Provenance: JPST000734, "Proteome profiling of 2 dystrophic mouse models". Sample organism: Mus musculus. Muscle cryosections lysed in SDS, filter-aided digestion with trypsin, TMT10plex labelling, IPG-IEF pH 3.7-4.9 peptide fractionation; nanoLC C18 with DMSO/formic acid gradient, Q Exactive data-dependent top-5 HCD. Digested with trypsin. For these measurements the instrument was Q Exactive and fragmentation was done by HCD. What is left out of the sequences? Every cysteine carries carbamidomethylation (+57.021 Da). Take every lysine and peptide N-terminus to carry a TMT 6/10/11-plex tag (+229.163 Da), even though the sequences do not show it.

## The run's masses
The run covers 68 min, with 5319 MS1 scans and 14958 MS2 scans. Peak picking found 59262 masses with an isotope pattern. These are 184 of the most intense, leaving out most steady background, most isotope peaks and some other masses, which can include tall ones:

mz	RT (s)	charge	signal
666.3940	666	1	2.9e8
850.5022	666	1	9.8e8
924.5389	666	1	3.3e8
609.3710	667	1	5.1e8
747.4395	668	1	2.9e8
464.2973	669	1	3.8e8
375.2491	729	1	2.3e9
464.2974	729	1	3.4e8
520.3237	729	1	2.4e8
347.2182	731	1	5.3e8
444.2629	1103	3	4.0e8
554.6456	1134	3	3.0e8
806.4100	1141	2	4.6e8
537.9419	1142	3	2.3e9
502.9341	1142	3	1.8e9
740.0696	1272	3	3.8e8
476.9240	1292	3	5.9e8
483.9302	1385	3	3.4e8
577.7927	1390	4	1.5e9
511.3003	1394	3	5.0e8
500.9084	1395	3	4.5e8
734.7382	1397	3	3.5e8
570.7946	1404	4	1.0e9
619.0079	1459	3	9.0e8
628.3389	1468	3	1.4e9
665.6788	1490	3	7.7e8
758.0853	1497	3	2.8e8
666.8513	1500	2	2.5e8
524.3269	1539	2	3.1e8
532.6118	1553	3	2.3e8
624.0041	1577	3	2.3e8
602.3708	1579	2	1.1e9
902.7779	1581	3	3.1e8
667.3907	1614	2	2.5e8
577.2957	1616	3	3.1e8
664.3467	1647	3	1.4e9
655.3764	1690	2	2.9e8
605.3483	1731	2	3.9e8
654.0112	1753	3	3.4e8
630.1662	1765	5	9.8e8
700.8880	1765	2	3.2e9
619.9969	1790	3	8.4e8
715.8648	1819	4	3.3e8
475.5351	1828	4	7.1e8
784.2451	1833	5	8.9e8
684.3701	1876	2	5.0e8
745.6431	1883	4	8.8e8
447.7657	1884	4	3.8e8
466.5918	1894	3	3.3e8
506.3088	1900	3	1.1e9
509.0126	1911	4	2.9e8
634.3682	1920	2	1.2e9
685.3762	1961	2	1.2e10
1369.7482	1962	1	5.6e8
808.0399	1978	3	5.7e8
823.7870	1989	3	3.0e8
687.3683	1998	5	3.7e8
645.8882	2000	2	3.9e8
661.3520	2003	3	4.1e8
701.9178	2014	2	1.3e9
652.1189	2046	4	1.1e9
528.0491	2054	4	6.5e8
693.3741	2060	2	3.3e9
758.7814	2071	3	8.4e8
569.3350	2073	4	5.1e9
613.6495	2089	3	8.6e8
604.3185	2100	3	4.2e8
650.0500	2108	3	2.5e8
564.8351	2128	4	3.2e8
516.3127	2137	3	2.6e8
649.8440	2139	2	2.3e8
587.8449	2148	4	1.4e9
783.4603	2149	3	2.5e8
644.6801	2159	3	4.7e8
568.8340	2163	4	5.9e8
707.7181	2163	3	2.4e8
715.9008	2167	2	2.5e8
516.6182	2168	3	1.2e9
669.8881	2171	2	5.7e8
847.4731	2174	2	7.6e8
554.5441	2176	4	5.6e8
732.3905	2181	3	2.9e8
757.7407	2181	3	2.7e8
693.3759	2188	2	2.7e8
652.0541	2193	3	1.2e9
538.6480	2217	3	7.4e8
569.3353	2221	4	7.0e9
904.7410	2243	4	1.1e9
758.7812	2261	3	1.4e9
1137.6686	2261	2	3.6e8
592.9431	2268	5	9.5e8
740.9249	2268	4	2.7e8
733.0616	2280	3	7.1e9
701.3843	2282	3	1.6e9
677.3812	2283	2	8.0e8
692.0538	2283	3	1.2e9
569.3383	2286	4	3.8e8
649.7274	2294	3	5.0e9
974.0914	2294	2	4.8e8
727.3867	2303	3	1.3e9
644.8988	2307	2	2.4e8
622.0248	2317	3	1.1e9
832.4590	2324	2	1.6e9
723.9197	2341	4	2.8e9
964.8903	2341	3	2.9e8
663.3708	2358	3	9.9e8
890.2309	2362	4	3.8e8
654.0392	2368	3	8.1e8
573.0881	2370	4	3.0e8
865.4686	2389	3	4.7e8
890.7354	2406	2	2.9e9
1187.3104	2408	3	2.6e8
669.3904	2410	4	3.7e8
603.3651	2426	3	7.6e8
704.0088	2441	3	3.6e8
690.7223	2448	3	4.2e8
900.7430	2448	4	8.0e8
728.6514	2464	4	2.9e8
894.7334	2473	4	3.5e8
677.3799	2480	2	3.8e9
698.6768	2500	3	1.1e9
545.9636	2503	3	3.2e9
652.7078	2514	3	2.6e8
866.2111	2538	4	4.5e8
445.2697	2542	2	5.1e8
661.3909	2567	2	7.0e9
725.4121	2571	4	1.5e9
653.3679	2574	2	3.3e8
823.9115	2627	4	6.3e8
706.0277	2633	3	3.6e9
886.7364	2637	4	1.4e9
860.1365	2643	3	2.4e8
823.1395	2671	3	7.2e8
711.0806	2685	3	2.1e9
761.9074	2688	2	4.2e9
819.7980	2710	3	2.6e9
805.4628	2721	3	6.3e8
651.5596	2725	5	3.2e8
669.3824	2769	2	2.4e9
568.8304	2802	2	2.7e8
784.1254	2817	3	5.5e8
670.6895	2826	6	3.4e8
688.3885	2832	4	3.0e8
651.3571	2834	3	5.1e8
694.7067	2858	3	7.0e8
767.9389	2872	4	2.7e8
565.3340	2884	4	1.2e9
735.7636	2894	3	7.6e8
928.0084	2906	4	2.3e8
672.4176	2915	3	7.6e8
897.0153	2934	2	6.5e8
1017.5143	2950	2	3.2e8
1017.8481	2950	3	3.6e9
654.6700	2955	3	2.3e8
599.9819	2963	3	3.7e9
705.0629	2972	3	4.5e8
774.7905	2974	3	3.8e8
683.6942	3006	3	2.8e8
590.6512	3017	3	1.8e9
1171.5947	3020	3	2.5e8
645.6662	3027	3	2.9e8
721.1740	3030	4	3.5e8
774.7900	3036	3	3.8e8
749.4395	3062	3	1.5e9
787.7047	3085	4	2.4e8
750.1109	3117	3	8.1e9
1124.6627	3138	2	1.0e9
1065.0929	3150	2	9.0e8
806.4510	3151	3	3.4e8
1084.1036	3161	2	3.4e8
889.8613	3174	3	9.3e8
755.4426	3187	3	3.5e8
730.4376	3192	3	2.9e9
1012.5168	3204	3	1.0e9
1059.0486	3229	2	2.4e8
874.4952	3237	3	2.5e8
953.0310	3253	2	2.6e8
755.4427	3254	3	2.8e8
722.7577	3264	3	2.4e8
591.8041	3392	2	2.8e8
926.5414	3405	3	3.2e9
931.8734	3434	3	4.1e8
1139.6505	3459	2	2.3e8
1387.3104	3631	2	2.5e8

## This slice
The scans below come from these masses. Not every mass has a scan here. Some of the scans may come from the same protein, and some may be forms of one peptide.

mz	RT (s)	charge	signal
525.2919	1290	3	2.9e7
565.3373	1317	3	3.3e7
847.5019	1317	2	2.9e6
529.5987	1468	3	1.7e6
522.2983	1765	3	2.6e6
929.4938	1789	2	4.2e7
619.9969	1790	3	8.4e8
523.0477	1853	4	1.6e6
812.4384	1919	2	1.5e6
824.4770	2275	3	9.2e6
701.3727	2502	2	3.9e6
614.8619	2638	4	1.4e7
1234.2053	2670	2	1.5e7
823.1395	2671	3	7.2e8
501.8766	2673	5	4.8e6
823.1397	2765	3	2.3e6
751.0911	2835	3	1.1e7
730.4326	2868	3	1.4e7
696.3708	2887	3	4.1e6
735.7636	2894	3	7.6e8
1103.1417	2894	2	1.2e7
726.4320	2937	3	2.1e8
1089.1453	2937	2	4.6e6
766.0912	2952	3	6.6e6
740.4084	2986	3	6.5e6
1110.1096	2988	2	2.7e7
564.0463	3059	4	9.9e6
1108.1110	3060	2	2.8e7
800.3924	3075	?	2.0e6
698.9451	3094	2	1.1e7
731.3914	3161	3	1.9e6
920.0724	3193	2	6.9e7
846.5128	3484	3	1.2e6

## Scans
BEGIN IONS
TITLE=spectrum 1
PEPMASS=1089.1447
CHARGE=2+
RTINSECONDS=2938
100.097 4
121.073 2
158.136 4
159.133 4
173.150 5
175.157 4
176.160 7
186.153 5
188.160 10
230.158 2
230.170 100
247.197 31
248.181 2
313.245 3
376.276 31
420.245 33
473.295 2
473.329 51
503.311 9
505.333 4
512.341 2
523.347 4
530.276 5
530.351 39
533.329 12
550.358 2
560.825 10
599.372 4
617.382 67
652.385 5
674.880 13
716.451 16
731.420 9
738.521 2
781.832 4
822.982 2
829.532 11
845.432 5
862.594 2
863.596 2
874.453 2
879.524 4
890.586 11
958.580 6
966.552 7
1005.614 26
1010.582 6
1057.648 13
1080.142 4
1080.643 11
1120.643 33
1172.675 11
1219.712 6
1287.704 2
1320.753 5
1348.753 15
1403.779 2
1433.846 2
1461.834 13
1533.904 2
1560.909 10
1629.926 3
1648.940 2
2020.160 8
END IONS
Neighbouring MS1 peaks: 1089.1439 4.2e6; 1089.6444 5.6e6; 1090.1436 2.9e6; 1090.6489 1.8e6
Best candidate: W[Trp->Kynurenin]LKDDVELVSGPK 0.90
Source protein: Titin (Ttn, A2ASS6)
Ions assigned:
mz,ion
230.170,intact tag
376.276,y1+
420.245,b1+
473.295,int(KD)
473.329,y2+
505.333,a2+
512.341,y3-H2O+
530.351,y3+
533.329,b2+
599.372,y4-H2O+
617.382,y4+
674.880,b7++
716.451,y5+
731.420,b8++
822.982,y11++
829.532,y6+
862.594,a3+
863.596,a3+ iso1
879.524,y12++
890.586,b3+
958.580,y7+
1005.614,b4+
1057.648,y8+
1080.142,parent-H2O++
1120.643,b5+
1172.675,y9+
1219.712,b6+
1287.704,y10+
1320.753,a7+
1348.753,b7+
1433.846,a8+
1461.834,b8+
1560.909,b9+
1629.926,b10-H2O+

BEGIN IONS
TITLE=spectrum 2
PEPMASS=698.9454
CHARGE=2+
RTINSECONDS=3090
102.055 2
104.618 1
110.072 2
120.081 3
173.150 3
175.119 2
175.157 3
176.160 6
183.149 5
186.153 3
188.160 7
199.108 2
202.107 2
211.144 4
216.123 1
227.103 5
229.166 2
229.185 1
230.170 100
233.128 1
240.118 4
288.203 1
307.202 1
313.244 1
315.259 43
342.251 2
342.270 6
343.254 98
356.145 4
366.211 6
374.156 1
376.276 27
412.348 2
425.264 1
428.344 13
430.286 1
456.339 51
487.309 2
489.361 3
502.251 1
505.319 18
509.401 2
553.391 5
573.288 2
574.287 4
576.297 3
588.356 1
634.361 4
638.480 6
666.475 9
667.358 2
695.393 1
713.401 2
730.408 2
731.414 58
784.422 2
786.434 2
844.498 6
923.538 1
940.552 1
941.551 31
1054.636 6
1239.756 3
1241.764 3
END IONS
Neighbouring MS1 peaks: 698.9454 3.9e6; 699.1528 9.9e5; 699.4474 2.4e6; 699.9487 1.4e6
Best candidate: LLPLPEEK 0.99
Source protein: Titin (Ttn, A2ASS6)
Ions assigned:
mz,ion
102.055,imm(E)
183.149,int(LP-CO)
199.108,int(PE-CO)
211.144,int(LP)
227.103,int(PE)
230.170,intact tag
315.259,a1+
343.254,b1+
356.145,int(PEE)
366.211,y4++
376.276,y1+
428.344,a2+
456.339,b2+
487.309,y2-H2O+
505.319,y2+
553.391,b3+
634.361,y3+
638.480,a4+
666.475,b4+
713.401,y4-H2O+
731.414,y4+
844.498,y5+
923.538,y6-H2O+
941.551,y6+
1054.636,y7+

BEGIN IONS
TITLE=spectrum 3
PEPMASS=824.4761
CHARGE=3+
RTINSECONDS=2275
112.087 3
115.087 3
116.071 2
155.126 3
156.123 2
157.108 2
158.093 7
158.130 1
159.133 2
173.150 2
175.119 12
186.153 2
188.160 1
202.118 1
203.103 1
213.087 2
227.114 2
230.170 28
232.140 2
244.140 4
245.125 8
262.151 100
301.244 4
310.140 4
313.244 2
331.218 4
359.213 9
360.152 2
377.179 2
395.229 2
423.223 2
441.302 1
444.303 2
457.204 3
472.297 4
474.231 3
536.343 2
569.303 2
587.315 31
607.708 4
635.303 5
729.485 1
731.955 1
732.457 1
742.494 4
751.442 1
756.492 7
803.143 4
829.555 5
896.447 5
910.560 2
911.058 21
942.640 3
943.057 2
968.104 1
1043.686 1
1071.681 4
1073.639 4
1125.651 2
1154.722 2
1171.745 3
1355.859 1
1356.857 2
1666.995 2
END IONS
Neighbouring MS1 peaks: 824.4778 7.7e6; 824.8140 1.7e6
Best candidate: EIKLEM[Oxidation]KPPDIPDSR 0.99
Source protein: Titin (Ttn, A2ASS6)
Ions assigned:
mz,ion
112.087,imm(R-NH3)
157.108,y1-H2O+
158.093,y1-NH3+
175.119,y1+
213.087,int(PD)
230.170,intact tag
244.140,y2-H2O+
245.125,y2-NH3+
262.151,y2+
310.140,int(PPD)
331.218,a1+
359.213,b1+
360.152,y3-NH3+
377.179,y3+
423.223,int(PPDI)
444.303,a2+
457.204,y4-NH3+
472.297,b2+
474.231,y4+
536.343,b5++
569.303,y5-H2O+
587.315,y5+
635.303,int(PPDIPD)
803.143,parent-CH4SO+++
829.555,b3+
896.447,y8+
942.640,b4+
943.057,b10++
1043.686,a5+
1071.681,b5+
1154.722,b6-CH4SO+

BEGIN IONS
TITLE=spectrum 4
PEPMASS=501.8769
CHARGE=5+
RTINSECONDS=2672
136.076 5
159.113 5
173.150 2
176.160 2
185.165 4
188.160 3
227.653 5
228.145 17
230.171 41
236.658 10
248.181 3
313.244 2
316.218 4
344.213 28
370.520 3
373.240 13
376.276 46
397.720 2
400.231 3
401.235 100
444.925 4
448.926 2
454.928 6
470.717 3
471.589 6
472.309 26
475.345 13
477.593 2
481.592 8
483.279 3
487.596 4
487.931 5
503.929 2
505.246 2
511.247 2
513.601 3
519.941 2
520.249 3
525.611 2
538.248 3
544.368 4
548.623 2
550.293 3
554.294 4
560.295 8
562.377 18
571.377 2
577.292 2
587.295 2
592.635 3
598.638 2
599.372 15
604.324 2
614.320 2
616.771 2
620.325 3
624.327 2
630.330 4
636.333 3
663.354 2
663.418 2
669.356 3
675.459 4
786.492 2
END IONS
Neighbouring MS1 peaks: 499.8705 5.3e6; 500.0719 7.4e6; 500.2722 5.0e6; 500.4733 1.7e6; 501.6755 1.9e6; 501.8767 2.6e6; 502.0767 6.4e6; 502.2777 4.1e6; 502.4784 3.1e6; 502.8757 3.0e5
Best candidate: NGVVLDSNDKYEISVK + a calcium ion in place of two protons (+37.947 Da) (site open) 0.90
Source protein: Titin (Ttn, A2ASS6)
Ions assigned:
mz,ion
136.076,imm(Y)
230.171,intact tag
316.218,a1+
344.213,b1+
373.240,a2+
376.276,y1+
401.235,b2+
472.309,a3+
475.345,y2+
483.279,b3-NH3+
544.368,y3-H2O+
560.295,y10+++
562.377,y3+
571.377,a4+
598.638,y11+++
599.372,b4+
636.333,y12+++
669.356,y13+++
675.459,y4+
786.492,y5-H2O+

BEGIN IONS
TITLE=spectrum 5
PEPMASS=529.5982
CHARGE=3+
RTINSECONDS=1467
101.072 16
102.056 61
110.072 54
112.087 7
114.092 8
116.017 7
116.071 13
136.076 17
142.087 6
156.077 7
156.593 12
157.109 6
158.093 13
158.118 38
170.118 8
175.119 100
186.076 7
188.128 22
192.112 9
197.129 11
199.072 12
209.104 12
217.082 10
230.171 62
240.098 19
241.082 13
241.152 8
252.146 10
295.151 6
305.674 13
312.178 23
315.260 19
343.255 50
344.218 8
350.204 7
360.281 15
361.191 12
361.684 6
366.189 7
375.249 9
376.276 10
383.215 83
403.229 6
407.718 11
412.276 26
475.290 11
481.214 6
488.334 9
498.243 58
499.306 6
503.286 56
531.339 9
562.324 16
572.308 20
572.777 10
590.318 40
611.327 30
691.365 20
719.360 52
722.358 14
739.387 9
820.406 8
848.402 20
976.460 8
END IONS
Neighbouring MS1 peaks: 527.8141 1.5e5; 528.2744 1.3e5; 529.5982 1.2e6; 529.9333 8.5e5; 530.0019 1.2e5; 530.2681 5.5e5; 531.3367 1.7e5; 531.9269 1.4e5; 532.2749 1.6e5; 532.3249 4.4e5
Best candidate: ICSEEQLDAHR 0.99
Source protein: Receptor-type tyrosine-protein phosphatase beta (Ptprb, B2RU80)
Ions assigned:
mz,ion
101.072,imm(Q)
102.056,imm(E)
110.072,imm(H)
112.087,imm(R-NH3)
156.593,y2++
157.109,y1-H2O+
158.093,y1-NH3+
175.119,y1+
192.112,y3++
199.072,int(SE-H2O)
209.104,int(AH)
217.082,int(SE)
230.171,intact tag
295.151,y2-NH3+
312.178,y2+
315.260,a1+
343.255,b1+
361.191,y6-H2O++
361.684,y6-NH3++
366.189,y3-NH3+
383.215,y3+
475.290,a2+
481.214,y4-NH3+
498.243,y4+
503.286,b2+
562.324,a3+
572.308,b3-H2O+
590.318,b3+
611.327,y5+
691.365,a4+
719.360,b4+
722.358,y6-NH3+
739.387,y6+
820.406,a5+
848.402,b5+
976.460,b6+

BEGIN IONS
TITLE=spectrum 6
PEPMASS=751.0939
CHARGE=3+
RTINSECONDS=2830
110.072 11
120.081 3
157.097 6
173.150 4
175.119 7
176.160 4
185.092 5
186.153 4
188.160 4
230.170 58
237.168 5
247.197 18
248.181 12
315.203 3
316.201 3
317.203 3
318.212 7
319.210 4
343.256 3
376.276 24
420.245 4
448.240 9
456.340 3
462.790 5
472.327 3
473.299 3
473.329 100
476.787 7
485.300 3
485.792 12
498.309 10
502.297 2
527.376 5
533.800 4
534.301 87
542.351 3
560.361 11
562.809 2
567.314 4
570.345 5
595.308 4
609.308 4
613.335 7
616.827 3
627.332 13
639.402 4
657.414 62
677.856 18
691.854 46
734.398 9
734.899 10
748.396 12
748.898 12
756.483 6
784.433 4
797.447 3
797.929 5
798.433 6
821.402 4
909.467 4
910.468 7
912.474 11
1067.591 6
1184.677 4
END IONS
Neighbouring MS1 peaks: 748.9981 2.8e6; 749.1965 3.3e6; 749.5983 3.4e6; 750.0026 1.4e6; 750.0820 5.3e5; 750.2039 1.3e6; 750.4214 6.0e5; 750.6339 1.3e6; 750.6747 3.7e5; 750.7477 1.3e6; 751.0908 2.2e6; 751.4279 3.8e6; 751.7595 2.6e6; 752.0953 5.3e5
Best candidate: W[Dioxidation]FKDGEEIVPSPK 0.90
Source protein: Titin (Ttn, A2ASS6)
Ions assigned:
mz,ion
120.081,imm(F)
157.097,int(PS-CO)
185.092,int(PS)
230.170,intact tag
237.168,y2++
376.276,y1+
420.245,a1+
448.240,b1+
473.329,y2+
476.787,b3++
534.301,b4++
542.351,y3-H2O+
560.361,y3+
562.809,b5++
567.314,a2+
595.308,b2+
627.332,b6++
639.402,y4-H2O+
657.414,y4+
691.854,b7++
748.396,b8++
748.898,b8++ iso1
756.483,y5+
797.929,b9++
798.433,b9++ iso1
1067.591,b4+
1184.677,y9+

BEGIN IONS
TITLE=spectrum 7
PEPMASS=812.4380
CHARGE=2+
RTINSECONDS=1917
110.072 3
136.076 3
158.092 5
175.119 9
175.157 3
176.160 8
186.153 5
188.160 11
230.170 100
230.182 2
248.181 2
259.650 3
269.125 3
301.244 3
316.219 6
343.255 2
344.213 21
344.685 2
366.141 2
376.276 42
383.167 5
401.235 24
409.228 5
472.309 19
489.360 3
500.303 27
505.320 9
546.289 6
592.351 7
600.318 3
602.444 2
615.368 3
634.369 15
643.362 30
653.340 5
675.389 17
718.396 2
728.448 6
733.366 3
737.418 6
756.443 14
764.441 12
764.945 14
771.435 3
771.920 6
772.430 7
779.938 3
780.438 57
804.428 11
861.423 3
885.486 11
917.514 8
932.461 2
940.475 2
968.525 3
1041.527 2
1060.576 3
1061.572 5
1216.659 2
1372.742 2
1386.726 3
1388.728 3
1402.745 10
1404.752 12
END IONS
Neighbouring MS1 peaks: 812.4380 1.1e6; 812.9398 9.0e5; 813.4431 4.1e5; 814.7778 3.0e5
Best candidate: NGVE[Methyl]IEM[Oxidation]SEK 0.90
Source protein: Titin (Ttn, A2ASS6)
Ions assigned:
mz,ion
230.170,intact tag
316.219,a1+
344.213,b1+
376.276,y1+
401.235,b2+
472.309,a3+
500.303,b3+
505.320,y2+
592.351,y3+
615.368,a4+
643.362,b4+
675.389,y4-CH4SO+
728.448,a5+
756.443,b5+
780.438,parent-CH4SO++
804.428,y5-CH4SO+
885.486,b6+
917.514,y6-CH4SO+
968.525,b7-CH4SO+
1060.576,y7-CH4SO+
1216.659,y9-CH4SO+

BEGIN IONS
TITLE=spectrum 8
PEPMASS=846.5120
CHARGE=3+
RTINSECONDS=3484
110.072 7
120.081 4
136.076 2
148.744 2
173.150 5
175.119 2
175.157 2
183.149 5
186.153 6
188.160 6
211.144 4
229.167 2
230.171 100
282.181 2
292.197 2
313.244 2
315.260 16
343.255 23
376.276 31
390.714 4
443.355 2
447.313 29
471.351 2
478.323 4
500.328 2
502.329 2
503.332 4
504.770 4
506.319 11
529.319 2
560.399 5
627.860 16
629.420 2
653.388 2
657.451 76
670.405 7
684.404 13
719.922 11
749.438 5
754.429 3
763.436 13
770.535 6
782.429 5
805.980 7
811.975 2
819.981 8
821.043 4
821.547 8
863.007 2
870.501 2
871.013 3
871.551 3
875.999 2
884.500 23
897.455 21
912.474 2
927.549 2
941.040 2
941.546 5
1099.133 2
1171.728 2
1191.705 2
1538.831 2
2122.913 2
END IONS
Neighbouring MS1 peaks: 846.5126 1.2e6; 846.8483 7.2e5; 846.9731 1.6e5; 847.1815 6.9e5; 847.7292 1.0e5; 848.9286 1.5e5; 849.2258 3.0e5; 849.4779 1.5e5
Best candidate: IYFEDKIASLEIPLAK 0.99
Source protein: Titin (Ttn, A2ASS6)
Ions assigned:
mz,ion
120.081,imm(F)
136.076,imm(Y)
183.149,int(IP-CO)
211.144,int(IP)
230.171,intact tag
282.181,int(PLA)
315.260,a1+
343.255,b1+
376.276,y1+
443.355,int(KI-CO)
447.313,y2+
471.351,int(KI)
478.323,a2+
506.319,b2+
560.399,y3+
627.860,b6++
629.420,int(KIAS)
653.388,b3+
657.451,y4+
684.404,b7++
719.922,b8++
754.429,b9-H2O++
763.436,b9++
770.535,y5+
782.429,b4+
819.981,b10++
821.043,y11++
821.547,y11++ iso1
884.500,b11++
897.455,b5+
941.040,b12++

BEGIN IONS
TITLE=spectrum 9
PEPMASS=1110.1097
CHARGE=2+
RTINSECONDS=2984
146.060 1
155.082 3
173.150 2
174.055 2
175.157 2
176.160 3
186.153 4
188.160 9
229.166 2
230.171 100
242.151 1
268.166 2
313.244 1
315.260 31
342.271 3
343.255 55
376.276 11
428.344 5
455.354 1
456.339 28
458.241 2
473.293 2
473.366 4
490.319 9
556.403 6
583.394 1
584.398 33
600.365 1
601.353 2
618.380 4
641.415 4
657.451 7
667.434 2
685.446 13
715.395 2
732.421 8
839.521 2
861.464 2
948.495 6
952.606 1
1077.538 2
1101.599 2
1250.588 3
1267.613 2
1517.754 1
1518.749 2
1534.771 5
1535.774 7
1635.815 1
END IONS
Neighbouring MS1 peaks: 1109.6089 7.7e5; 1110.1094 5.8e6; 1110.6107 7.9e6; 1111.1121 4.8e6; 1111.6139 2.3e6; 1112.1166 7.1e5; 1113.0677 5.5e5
Best candidate: IIQTPGLW[Trp->Kynurenin]ESENQNK 0.90
Source protein: Ras-related protein Rab-18 (Rab18, P35293)
Ions assigned:
mz,ion
155.082,int(PG)
230.171,intact tag
242.151,int(IQ)
268.166,int(PGL)
315.260,a1+
343.255,b1+
376.276,y1+
428.344,a2+
456.339,b2+
458.241,int(PGLW[Trp->Kynurenin])
473.293,y2-NH3+
490.319,y2+
556.403,a3+
584.398,b3+
600.365,y3-H2O+
601.353,y3-NH3+
618.380,y3+
657.451,a4+
667.434,b4-H2O+
685.446,b4+
715.395,y4-NH3+
732.421,y4+
839.521,b6+
861.464,y5+
948.495,y6+
952.606,b7+
1077.538,y7+
1101.599,parent-NH3++
1250.588,y8-NH3+
1267.613,y8+
1517.754,y11-NH3+
1534.771,y11+
1535.774,y11+ iso1
1635.815,y12+

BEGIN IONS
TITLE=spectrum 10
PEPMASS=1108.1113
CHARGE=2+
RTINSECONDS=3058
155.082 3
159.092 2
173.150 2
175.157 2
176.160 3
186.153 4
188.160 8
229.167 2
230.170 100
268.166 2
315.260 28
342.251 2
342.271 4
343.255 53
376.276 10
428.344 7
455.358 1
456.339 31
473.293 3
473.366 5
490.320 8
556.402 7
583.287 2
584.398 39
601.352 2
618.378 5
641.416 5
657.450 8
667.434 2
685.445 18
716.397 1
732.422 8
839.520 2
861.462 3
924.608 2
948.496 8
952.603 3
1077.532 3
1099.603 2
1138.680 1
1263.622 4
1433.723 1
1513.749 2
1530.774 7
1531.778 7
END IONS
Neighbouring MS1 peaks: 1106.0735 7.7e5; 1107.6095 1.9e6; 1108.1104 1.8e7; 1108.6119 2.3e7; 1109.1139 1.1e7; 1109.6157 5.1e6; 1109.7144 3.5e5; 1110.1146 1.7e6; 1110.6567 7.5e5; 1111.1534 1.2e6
Against scan 9, this peptide measures about 4.00 Da lighter. The peaks in common include that scan's b7+, y1+, y2+, y3+, y4+, y5+, y6+ and y7+. Shifted by that mass: that scan's y8+ to 1263.622, y11+ to 1530.774.
Best candidate: IIQTPGLWESENQNK 0.99
Source protein: Ras-related protein Rab-18 (Rab18, P35293)
Ions assigned:
mz,ion
155.082,int(PG)
159.092,imm(W)
230.170,intact tag
268.166,int(PGL)
315.260,a1+
343.255,b1+
376.276,y1+
428.344,a2+
456.339,b2+
473.293,y2-NH3+
490.320,y2+
556.402,a3+
583.287,int(PGLWE)
584.398,b3+
601.352,y3-NH3+
618.378,y3+
657.450,a4+
667.434,b4-H2O+
685.445,b4+
732.422,y4+
839.520,b6+
861.462,y5+
924.608,a7+
948.496,y6+
952.603,b7+
1077.532,y7+
1099.603,parent-NH3++
1138.680,b8+
1263.622,y8+
1433.723,y10+
1513.749,y11-NH3+
1530.774,y11+
1531.778,y11+ iso1

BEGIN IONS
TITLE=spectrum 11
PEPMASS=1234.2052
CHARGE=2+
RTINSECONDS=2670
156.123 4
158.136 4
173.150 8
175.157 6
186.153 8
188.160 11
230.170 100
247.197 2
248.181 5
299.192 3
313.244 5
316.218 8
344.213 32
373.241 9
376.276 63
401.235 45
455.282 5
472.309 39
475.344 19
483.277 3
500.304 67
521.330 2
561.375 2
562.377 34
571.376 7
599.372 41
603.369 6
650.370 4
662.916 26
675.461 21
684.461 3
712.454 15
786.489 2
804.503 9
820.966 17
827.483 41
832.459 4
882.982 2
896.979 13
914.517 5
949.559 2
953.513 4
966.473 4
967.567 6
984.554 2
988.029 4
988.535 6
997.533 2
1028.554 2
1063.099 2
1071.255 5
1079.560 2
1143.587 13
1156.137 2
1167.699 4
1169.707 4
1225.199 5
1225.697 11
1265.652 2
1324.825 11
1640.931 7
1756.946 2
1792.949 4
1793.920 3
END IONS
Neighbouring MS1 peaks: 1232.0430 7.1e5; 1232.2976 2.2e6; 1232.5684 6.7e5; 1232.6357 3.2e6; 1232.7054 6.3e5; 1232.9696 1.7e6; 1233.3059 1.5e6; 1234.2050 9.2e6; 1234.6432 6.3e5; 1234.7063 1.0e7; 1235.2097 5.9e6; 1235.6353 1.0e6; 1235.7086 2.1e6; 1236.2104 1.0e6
Compared with scan 4, the neutral mass is about 37.95 Da lighter. Shared peaks include that scan's b1+, b2+, b4+, y1+, y2+, y3+ and y4+.
Best candidate: NGVVLDSNDKYEISVK 0.99
Source protein: Titin (Ttn, A2ASS6)
Ions assigned:
mz,ion
230.170,intact tag
316.218,a1+
344.213,b1+
373.241,a2+
376.276,y1+
401.235,b2+
472.309,a3+
475.344,y2+
483.277,b3-NH3+
500.304,b3+
521.330,int(KY)
562.377,y3+
571.376,a4+
599.372,b4+
650.370,int(KYE)
675.461,y4+
684.461,a5+
712.454,b5+
786.489,y5-H2O+
804.503,y5+
820.966,y10++
827.483,b6+
832.459,b11++
896.979,b12++
914.517,b7+
949.559,y6-H2O+
953.513,b13++
967.567,y6+
984.554,y13++
988.029,b14-H2O++
988.535,b14-H2O++ iso1
1028.554,b8+
1143.587,b9+
1225.199,parent-H2O++
1225.697,parent-NH3++
1324.825,y7+
1640.931,y10+
1792.949,b12+

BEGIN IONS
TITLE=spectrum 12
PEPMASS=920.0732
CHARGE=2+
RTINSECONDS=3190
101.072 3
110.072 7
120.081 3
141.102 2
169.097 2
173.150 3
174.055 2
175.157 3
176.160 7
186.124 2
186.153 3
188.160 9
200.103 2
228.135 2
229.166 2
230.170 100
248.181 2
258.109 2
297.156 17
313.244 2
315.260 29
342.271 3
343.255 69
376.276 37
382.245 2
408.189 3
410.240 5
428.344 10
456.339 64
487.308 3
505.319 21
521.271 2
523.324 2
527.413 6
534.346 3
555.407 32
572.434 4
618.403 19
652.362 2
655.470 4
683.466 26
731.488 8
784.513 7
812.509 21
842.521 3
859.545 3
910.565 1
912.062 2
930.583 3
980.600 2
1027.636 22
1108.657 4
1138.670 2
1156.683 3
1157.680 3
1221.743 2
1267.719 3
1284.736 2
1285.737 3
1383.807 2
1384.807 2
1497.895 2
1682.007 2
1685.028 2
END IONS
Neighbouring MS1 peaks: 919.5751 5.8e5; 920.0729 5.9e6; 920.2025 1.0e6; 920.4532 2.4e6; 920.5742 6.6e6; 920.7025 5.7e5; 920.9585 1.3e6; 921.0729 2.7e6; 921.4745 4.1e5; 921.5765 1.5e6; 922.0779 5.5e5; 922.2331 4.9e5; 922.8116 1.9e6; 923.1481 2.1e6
Best candidate: LLVQEPAQIIEK 0.99
Source protein: Titin (Ttn, A2ASS6)
Ions assigned:
mz,ion
101.072,imm(Q)
141.102,int(PA-CO)
169.097,int(PA)
200.103,int(AQ)
228.135,int(VQ)
230.170,intact tag
258.109,int(QE)
297.156,int(PAQ)
315.260,a1+
343.255,b1+
376.276,y1+
410.240,int(PAQI)
428.344,a2+
456.339,b2+
487.308,y2-H2O+
505.319,y2+
523.324,int(PAQII)
527.413,a3+
555.407,b3+
618.403,y3+
655.470,a4+
683.466,b4+
731.488,y4+
784.513,a5+
812.509,b5+
842.521,y5-NH3+
859.545,y5+
930.583,y6+
980.600,b7+
1027.636,y7+
1108.657,b8+
1138.670,y8-H2O+
1156.683,y8+
1157.680,y8+ iso1
1221.743,b9+
1267.719,y9-NH3+
1284.736,y9+
1285.737,y9+ iso1
1383.807,y10+
1384.807,y10+ iso1

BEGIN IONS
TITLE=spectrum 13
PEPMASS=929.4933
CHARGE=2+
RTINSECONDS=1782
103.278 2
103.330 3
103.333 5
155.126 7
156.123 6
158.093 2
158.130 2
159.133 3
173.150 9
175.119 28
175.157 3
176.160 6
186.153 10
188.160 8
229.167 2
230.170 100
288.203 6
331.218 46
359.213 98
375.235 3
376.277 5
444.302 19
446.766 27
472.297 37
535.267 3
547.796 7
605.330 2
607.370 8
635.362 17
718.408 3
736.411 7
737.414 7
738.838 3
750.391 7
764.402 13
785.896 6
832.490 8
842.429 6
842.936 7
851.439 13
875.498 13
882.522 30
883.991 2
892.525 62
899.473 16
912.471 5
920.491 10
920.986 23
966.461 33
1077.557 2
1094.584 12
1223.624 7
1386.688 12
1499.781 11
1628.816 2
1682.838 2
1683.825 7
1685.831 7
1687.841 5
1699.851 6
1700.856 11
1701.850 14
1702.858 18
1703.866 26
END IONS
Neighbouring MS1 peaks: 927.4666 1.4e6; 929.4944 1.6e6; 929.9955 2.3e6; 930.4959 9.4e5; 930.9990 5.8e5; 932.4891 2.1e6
Best candidate: EIYESDKCSIR 0.99
Source protein: Titin (Ttn, A2ASS6)
Ions assigned:
mz,ion
158.093,y1-NH3+
175.119,y1+
230.170,intact tag
288.203,y2+
331.218,a1+
359.213,b1+
375.235,y3+
444.302,a2+
446.766,y5++
472.297,b2+
535.267,y4+
547.796,y7++
605.330,int(KCS)
607.370,a3+
635.362,b3+
718.408,int(KCSI)
736.411,a4+
750.391,y10++
764.402,b4+
785.896,b9++
851.439,b5+
875.498,y5-NH3+
892.525,y5+
920.491,parent-H2O++
920.986,parent-NH3++
966.461,b6+
1077.557,y7-NH3+
1094.584,y7+
1223.624,y8+
1386.688,y9+
1499.781,y10+

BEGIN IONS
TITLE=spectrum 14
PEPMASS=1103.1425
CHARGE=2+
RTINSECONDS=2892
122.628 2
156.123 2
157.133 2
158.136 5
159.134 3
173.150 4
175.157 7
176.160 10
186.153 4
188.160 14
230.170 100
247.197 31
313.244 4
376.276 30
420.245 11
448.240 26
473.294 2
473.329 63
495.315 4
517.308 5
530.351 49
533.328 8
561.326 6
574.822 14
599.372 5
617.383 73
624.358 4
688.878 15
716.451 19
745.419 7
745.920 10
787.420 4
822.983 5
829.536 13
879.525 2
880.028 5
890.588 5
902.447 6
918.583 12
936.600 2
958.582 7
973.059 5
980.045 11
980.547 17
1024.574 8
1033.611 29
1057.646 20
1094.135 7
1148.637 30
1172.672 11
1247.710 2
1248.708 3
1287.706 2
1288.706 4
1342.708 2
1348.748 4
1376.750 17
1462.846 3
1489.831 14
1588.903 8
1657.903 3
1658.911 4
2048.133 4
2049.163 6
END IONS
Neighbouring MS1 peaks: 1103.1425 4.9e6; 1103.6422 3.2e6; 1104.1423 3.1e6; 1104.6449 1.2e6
Compared with scan 1, the neutral mass is about 28.00 Da heavier. Recurring here: scan 1's y5+, y6+, y7+, y8+, y9+, y10+, y11++ and y12++. Shifted by that mass: that scan's b1+ to 448.240, b2+ to 561.326, b3+ to 918.583, b4+ to 1033.611, b5+ to 1148.637.
Best candidate: W[Dioxidation]LKDDVELVSGPK 0.90
Source protein: Titin (Ttn, A2ASS6)
Ions assigned:
mz,ion
230.170,intact tag
376.276,y1+
420.245,a1+
448.240,b1+
473.294,int(KD)
473.329,y2+
530.351,y3+
533.328,a2+
561.326,b2+
599.372,y4-H2O+
617.383,y4+
624.358,b6++
688.878,b7++
716.451,y5+
745.419,b8++
745.920,b8++ iso1
822.983,y11++
829.536,y6+
879.525,y12++
890.588,a3+
918.583,b3+
958.582,y7+
1033.611,b4+
1057.646,y8+
1094.135,parent-H2O++
1148.637,b5+
1172.672,y9+
1247.710,b6+
1287.706,y10+
1348.748,a7+
1376.750,b7+
1489.831,b8+
1588.903,b9+
1658.911,b10-NH3+

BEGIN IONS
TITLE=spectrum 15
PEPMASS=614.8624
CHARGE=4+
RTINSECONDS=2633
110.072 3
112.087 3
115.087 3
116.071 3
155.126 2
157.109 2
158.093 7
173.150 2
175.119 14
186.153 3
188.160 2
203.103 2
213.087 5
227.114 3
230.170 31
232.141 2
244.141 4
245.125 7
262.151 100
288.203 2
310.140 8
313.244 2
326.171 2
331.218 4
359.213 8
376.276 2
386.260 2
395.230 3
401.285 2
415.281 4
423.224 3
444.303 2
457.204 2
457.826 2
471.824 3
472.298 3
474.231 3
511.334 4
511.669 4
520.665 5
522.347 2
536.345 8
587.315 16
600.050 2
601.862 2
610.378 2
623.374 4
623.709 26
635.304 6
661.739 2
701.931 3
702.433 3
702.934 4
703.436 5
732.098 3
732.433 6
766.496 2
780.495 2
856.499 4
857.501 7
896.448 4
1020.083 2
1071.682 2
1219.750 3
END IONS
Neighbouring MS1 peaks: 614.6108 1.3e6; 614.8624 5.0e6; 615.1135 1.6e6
Best candidate: EIKLEMKPPDIPDSR at M+1 0.99
Source protein: Titin (Ttn, A2ASS6)
Ions assigned:
mz,ion
112.087,imm(R-NH3)
157.109,y1-H2O+
158.093,y1-NH3+
175.119,y1+
213.087,int(PD)
230.170,intact tag
244.141,y2-H2O+
245.125,y2-NH3+
262.151,y2+
310.140,int(PPD)
326.171,int(PDI)
331.218,a1+
359.213,b1+
415.281,b3++
423.224,int(PPDI)
444.303,a2+
457.204,y4-NH3+
471.824,b4++
472.298,b2+
474.231,y4+
520.665,b7+++
536.345,b5++
587.315,y5+
601.862,b6++
623.709,b10+++
635.304,int(PPDIPD)
732.098,b13+++
732.433,b13+++ iso1
780.495,b7++
896.448,y8+
1071.682,b5+

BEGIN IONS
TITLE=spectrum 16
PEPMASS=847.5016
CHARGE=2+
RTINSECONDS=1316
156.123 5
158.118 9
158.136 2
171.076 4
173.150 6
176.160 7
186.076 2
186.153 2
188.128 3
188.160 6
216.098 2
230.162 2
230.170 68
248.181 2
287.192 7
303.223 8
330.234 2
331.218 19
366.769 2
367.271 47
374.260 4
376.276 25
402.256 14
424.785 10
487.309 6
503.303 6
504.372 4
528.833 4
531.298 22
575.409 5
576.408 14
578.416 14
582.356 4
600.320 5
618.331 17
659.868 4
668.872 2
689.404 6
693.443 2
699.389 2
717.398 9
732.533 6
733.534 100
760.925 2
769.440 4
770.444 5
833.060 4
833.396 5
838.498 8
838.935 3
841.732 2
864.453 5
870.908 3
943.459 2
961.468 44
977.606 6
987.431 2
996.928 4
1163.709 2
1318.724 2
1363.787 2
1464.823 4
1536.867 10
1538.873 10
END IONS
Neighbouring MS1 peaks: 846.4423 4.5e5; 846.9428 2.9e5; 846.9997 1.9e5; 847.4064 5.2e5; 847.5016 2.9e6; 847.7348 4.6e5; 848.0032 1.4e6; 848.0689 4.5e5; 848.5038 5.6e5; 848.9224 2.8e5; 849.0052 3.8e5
Best candidate: TAESVEDKK 0.99
Source protein: a variant or close relative of Titin (Ttn, A2ASS6)
Ions assigned:
mz,ion
230.170,intact tag
303.223,a1+
331.218,b1+
374.260,a2+
376.276,y1+
402.256,b2+
503.303,a3+
531.298,b3+
582.356,y6++
600.320,b4-H2O+
618.331,b4+
659.868,b8++
689.404,a5+
699.389,b5-H2O+
717.398,b5+
733.534,y2+
838.498,parent-H2O++
943.459,b7-H2O+
961.468,b7+
977.606,y4+
1163.709,y6+
1318.724,b8+
1363.787,y8+

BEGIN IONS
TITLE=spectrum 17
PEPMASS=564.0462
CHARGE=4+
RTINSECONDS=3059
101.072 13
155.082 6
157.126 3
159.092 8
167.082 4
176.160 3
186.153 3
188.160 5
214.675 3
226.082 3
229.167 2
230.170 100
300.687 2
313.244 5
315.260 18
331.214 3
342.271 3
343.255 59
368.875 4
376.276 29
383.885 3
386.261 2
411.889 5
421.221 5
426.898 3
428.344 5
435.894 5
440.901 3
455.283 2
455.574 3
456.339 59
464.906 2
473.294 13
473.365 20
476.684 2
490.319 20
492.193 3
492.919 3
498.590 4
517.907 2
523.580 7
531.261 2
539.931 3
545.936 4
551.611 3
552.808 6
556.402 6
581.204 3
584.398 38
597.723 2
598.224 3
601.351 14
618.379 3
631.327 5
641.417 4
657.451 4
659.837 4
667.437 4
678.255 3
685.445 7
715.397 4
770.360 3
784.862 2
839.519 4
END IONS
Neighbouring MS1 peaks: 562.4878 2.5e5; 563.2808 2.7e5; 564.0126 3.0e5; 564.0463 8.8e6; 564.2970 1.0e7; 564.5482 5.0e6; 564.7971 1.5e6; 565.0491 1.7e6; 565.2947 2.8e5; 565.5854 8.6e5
Relative to scan 10, this peptide measures about 37.95 Da heavier. The peaks in common include scan 10's b1+, b2+, b3+, b4+, b6+, y1+, y2+ and y3+.
Best candidate: IIQTPGLWESENQNK with a calcium ion in place of two protons (+37.947 Da) (unlocalised) 0.90
Source protein: Ras-related protein Rab-18 (Rab18, P35293)
Ions assigned:
mz,ion
101.072,imm(Q)
155.082,int(PG)
159.092,imm(W)
230.170,intact tag
315.260,a1+
343.255,b1+
376.276,y1+
428.344,a2+
456.339,b2+
473.294,y2-NH3+
490.319,y2+
556.402,a3+
584.398,b3+
601.351,y3-NH3+
618.379,y3+
657.451,a4+
667.437,b4-H2O+
685.445,b4+
715.397,y4-NH3+
784.862,y11++
839.519,b6+

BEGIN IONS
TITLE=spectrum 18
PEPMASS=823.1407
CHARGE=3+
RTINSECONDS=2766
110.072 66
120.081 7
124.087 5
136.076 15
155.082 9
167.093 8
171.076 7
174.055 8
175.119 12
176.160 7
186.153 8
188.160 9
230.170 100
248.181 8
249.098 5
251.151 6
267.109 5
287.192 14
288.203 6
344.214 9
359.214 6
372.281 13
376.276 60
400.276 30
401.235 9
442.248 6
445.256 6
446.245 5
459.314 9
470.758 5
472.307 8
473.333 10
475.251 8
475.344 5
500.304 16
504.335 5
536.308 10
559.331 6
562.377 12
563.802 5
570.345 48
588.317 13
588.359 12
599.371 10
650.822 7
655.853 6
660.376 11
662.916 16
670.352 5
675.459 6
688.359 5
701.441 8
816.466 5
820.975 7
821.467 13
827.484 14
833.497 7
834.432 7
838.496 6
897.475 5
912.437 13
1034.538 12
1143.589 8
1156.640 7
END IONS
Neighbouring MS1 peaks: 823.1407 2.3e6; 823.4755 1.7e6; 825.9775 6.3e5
The same neutral mass as scan 11, at another charge, but 2 min later. The peaks in common include scan 11's b4+, b6+, b9+, y1+, y2+, y3+, y4+ and y10++.
Best candidate: NGVVLDSNDKYEISVK 0.99
Source protein: Titin (Ttn, A2ASS6)
Ions assigned:
mz,ion
136.076,imm(Y)
230.170,intact tag
344.214,b1+
376.276,y1+
401.235,b2+
472.307,a3+
475.344,y2+
500.304,b3+
562.377,y3+
599.371,b4+
662.916,y7++
675.459,y4+
820.975,y10++
827.484,b6+
1143.589,b9+

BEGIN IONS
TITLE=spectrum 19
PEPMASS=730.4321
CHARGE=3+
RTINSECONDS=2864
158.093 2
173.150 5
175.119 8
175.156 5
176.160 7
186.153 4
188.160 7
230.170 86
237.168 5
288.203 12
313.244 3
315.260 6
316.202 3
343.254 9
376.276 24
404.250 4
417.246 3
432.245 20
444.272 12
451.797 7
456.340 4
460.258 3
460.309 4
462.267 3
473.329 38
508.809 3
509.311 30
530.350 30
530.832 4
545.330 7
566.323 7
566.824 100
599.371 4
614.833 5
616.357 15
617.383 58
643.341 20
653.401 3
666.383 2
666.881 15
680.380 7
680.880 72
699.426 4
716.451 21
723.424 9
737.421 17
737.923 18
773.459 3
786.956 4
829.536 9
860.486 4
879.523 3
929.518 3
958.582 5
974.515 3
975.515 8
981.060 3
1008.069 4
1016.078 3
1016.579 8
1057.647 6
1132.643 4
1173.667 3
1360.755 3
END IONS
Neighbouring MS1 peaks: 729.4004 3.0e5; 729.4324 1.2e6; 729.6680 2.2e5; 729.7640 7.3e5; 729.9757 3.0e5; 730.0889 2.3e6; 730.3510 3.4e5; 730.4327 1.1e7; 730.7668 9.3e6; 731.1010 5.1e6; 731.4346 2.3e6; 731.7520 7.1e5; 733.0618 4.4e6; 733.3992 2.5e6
Relative to scan 1, this peptide measures about 12.00 Da heavier. The peaks in common include scan 1's y2+, y3+, y4+, y5+, y6+, y7+, y8+ and y12++. Moved by the same mass, divided by the ion's charge: that scan's b1+ to 432.245, b2+ to 545.330, b5+ to 1132.643, b7+ to 1360.755, b7++ to 680.880.
Best candidate: W[Oxidation]LKDDVELVSGPK 0.90
Source protein: Titin (Ttn, A2ASS6)
Ions assigned:
mz,ion
230.170,intact tag
237.168,y2++
376.276,y1+
404.250,a1+
432.245,b1+
451.797,b3++
473.329,y2+
509.311,b4++
530.350,y3+
545.330,b2+
566.824,b5++
599.371,y4-H2O+
616.357,b6++
617.383,y4+
680.880,b7++
699.426,y5-NH3+
716.451,y5+
737.421,b8++
737.923,b8++ iso1
786.956,b9++
829.536,y6+
879.523,y12++
958.582,y7+
1057.647,y8+
1132.643,b5+
1360.755,b7+

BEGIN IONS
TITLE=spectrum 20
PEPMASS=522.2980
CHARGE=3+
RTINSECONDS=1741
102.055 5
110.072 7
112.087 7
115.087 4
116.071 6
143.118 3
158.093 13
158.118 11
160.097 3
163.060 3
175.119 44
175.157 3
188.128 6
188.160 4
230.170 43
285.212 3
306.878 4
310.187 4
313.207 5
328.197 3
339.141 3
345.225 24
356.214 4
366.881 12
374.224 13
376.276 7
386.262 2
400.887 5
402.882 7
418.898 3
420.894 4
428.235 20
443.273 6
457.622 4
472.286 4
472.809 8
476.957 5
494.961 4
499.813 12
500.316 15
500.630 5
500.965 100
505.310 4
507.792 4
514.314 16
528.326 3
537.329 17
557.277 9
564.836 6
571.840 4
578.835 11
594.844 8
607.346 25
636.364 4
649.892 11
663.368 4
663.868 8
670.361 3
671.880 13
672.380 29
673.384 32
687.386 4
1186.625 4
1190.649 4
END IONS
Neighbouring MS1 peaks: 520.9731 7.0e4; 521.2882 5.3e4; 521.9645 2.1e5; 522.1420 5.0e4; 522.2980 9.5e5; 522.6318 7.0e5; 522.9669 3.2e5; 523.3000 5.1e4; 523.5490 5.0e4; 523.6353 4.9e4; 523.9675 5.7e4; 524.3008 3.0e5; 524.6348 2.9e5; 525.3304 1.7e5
Best candidate: M[Oxidation]DELKEGLR 0.99
Source protein: Leucine-rich repeat flightless-interacting protein 2 (Lrrfip2, Q91WK0)
Ions assigned:
mz,ion
102.055,imm(E)
112.087,imm(R-NH3)
158.093,y1-NH3+
175.119,y1+
230.170,intact tag
328.197,y3-NH3+
345.225,y3+
428.235,b2-CH4SO+
472.809,y6++
500.965,parent-CH4SO+++
528.326,y7-H2O++
537.329,y7++
557.277,b3-CH4SO+
594.844,y8++
670.361,b4-CH4SO+

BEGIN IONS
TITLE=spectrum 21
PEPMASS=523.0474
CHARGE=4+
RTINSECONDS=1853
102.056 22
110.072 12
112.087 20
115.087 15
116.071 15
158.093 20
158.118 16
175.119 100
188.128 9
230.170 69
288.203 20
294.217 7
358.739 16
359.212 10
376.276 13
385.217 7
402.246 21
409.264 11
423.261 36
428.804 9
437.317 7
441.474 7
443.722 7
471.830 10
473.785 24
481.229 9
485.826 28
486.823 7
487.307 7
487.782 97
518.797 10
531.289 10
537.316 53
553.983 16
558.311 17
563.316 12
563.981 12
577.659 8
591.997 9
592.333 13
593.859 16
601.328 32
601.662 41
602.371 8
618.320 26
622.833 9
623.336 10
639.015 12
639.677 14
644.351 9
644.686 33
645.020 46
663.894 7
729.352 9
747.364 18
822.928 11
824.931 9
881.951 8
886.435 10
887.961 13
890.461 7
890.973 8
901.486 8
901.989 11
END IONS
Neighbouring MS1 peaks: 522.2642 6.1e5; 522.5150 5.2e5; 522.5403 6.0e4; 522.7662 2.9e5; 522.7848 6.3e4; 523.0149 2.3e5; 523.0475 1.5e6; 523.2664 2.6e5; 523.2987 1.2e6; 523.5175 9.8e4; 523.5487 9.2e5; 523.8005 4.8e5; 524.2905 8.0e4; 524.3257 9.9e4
Best candidate: EKEEVIRESENIR 0.99
Source protein: Titin (Ttn, A2ASS6)
Ions assigned:
mz,ion
102.056,imm(E)
112.087,imm(R-NH3)
158.093,y1-NH3+
175.119,y1+
230.170,intact tag
288.203,y2+
358.739,b2++
359.212,b1+
385.217,y3-NH3+
402.246,y3+
423.261,b3++
443.722,y7-NH3++
487.307,int(KE)
487.782,b4++
531.289,y4+
537.316,b5++
558.311,y9++
563.316,b10+++
577.659,y12+++
593.859,b6++
601.328,b11+++
601.662,b11+++ iso1
618.320,y5+
622.833,y10++
623.336,y10++ iso1
729.352,y6-H2O+
747.364,y6+
886.435,y7-NH3+
901.486,b11++
901.989,b11++ iso1

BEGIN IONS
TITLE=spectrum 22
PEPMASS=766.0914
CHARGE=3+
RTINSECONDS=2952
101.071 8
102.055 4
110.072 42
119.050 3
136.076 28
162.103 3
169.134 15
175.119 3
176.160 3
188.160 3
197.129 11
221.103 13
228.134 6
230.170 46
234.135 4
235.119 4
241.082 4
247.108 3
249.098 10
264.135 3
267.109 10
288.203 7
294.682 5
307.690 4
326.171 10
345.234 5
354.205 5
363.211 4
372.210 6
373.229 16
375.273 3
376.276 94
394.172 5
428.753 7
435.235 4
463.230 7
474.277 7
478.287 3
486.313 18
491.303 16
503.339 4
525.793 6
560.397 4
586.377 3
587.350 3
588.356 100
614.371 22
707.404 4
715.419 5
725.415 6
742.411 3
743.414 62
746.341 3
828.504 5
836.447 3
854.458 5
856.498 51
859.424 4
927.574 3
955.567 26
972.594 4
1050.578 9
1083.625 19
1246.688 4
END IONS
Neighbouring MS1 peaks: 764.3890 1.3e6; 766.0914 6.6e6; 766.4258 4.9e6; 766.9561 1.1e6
Best candidate: E[Methyl]LQELVQYPVEHPDK 0.90
Source protein: Transitional endoplasmic reticulum ATPase (Vcp, Q01853)
Ions assigned:
mz,ion
101.071,imm(Q)
102.055,imm(E)
110.072,imm(H)
136.076,imm(Y)
169.134,int(PV-CO)
197.129,int(PV)
228.134,int(VQ)
230.170,intact tag
235.119,int(HP)
249.098,int(EH-H2O)
267.109,int(EH)
294.682,y3++
326.171,int(PVE)
345.234,a1+
354.205,y4-H2O++
363.211,y4++
373.229,b1+
376.276,y1+
463.230,int(PVEH)
474.277,y2-NH3+
486.313,b2+
491.303,y2+
525.793,y7++
586.377,a3+
588.356,y3+
614.371,b3+
707.404,y4-H2O+
715.419,a4+
725.415,y4+
743.414,b4+
828.504,a5+
836.447,y5-H2O+
854.458,y5+
856.498,b5+
927.574,a6+
955.567,b6+
1050.578,y7+
1083.625,b7+
1246.688,b8+

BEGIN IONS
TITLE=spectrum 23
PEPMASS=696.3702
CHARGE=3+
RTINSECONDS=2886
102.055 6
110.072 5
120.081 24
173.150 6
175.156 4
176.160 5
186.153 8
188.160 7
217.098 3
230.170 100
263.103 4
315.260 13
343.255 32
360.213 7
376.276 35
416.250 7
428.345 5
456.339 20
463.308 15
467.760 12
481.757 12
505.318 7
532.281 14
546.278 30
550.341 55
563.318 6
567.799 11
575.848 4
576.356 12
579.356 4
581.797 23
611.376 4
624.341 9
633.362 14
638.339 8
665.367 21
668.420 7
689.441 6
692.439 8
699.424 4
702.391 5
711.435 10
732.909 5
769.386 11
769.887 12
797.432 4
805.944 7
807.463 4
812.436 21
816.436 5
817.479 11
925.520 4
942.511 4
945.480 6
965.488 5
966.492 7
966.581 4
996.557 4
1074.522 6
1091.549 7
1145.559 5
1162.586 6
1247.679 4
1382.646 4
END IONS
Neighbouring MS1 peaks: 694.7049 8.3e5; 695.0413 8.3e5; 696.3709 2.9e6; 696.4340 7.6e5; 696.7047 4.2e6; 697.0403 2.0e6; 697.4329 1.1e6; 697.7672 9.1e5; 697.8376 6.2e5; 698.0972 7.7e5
Best candidate: WFRNEEAIFDSSK 0.99
Source protein: Titin (Ttn, A2ASS6)
Ions assigned:
mz,ion
102.055,imm(E)
120.081,imm(F)
230.170,intact tag
263.103,int(FD)
360.213,b3++
376.276,y1+
416.250,b1+
463.308,y2+
481.757,b5++
546.278,b6++
550.341,y3+
563.318,b2+
581.797,b7++
638.339,b8++
665.367,y4+
702.391,b3-NH3+
769.386,b10++
769.887,b10++ iso1
812.436,y5+
816.436,b4-NH3+
925.520,y6+
945.480,b5-NH3+
996.557,y7+
1074.522,b6-NH3+
1091.549,b6+
1145.559,b7-NH3+
1162.586,b7+

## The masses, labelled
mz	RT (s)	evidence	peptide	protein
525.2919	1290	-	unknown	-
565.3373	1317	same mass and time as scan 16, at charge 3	TAESVEDKK	a variant or close relative of Ttn
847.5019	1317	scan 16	TAESVEDKK	a variant or close relative of Ttn
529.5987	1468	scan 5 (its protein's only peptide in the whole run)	ICSEEQLDAHR	Ptprb (rests on one peptide)
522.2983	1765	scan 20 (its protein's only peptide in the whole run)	M[Oxidation]DELKEGLR	Lrrfip2 (rests on one peptide)
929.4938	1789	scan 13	EIYESDKCSIR	Ttn
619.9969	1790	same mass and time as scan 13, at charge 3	EIYESDKCSIR	Ttn
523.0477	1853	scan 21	EKEEVIRESENIR	Ttn
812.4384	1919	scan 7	NGVE[Methyl]IEM[Oxidation]SEK	Ttn
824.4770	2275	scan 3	EIKLEM[Oxidation]KPPDIPDSR	Ttn
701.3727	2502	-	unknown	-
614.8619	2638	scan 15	EIKLEMKPPDIPDSR at M+1	Ttn
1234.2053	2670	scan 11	NGVVLDSNDKYEISVK	Ttn
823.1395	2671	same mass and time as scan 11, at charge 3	NGVVLDSNDKYEISVK	Ttn
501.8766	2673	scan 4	NGVVLDSNDKYEISVK plus a calcium ion in place of two protons (+37.947 Da), site not determined	Ttn
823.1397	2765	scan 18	NGVVLDSNDKYEISVK	Ttn
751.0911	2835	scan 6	W[Dioxidation]FKDGEEIVPSPK	Ttn
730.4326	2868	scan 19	W[Oxidation]LKDDVELVSGPK	Ttn
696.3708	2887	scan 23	WFRNEEAIFDSSK	Ttn
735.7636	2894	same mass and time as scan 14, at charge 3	W[Dioxidation]LKDDVELVSGPK	Ttn
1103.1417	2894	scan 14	W[Dioxidation]LKDDVELVSGPK	Ttn
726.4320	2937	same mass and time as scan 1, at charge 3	W[Trp->Kynurenin]LKDDVELVSGPK	Ttn
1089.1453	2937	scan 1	W[Trp->Kynurenin]LKDDVELVSGPK	Ttn
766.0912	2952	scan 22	E[Methyl]LQELVQYPVEHPDK	Vcp
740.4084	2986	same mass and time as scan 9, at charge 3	IIQTPGLW[Trp->Kynurenin]ESENQNK	Rab18
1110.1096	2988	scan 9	IIQTPGLW[Trp->Kynurenin]ESENQNK	Rab18
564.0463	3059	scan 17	IIQTPGLWESENQNK plus a calcium ion in place of two protons (+37.947 Da), site not determined	Rab18
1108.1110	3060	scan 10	IIQTPGLWESENQNK	Rab18
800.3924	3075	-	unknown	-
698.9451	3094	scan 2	LLPLPEEK	Ttn
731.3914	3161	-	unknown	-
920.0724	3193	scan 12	LLVQEPAQIIEK	Ttn
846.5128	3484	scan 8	IYFEDKIASLEIPLAK	Ttn

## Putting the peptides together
- Scans 1, 2, 3, 4, 6, 7, 8, 11, 12, 13, 14, 15, 16, 18, 19, 21 and 23: 12 peptides of Titin (Ttn, A2ASS6) or of its close relatives.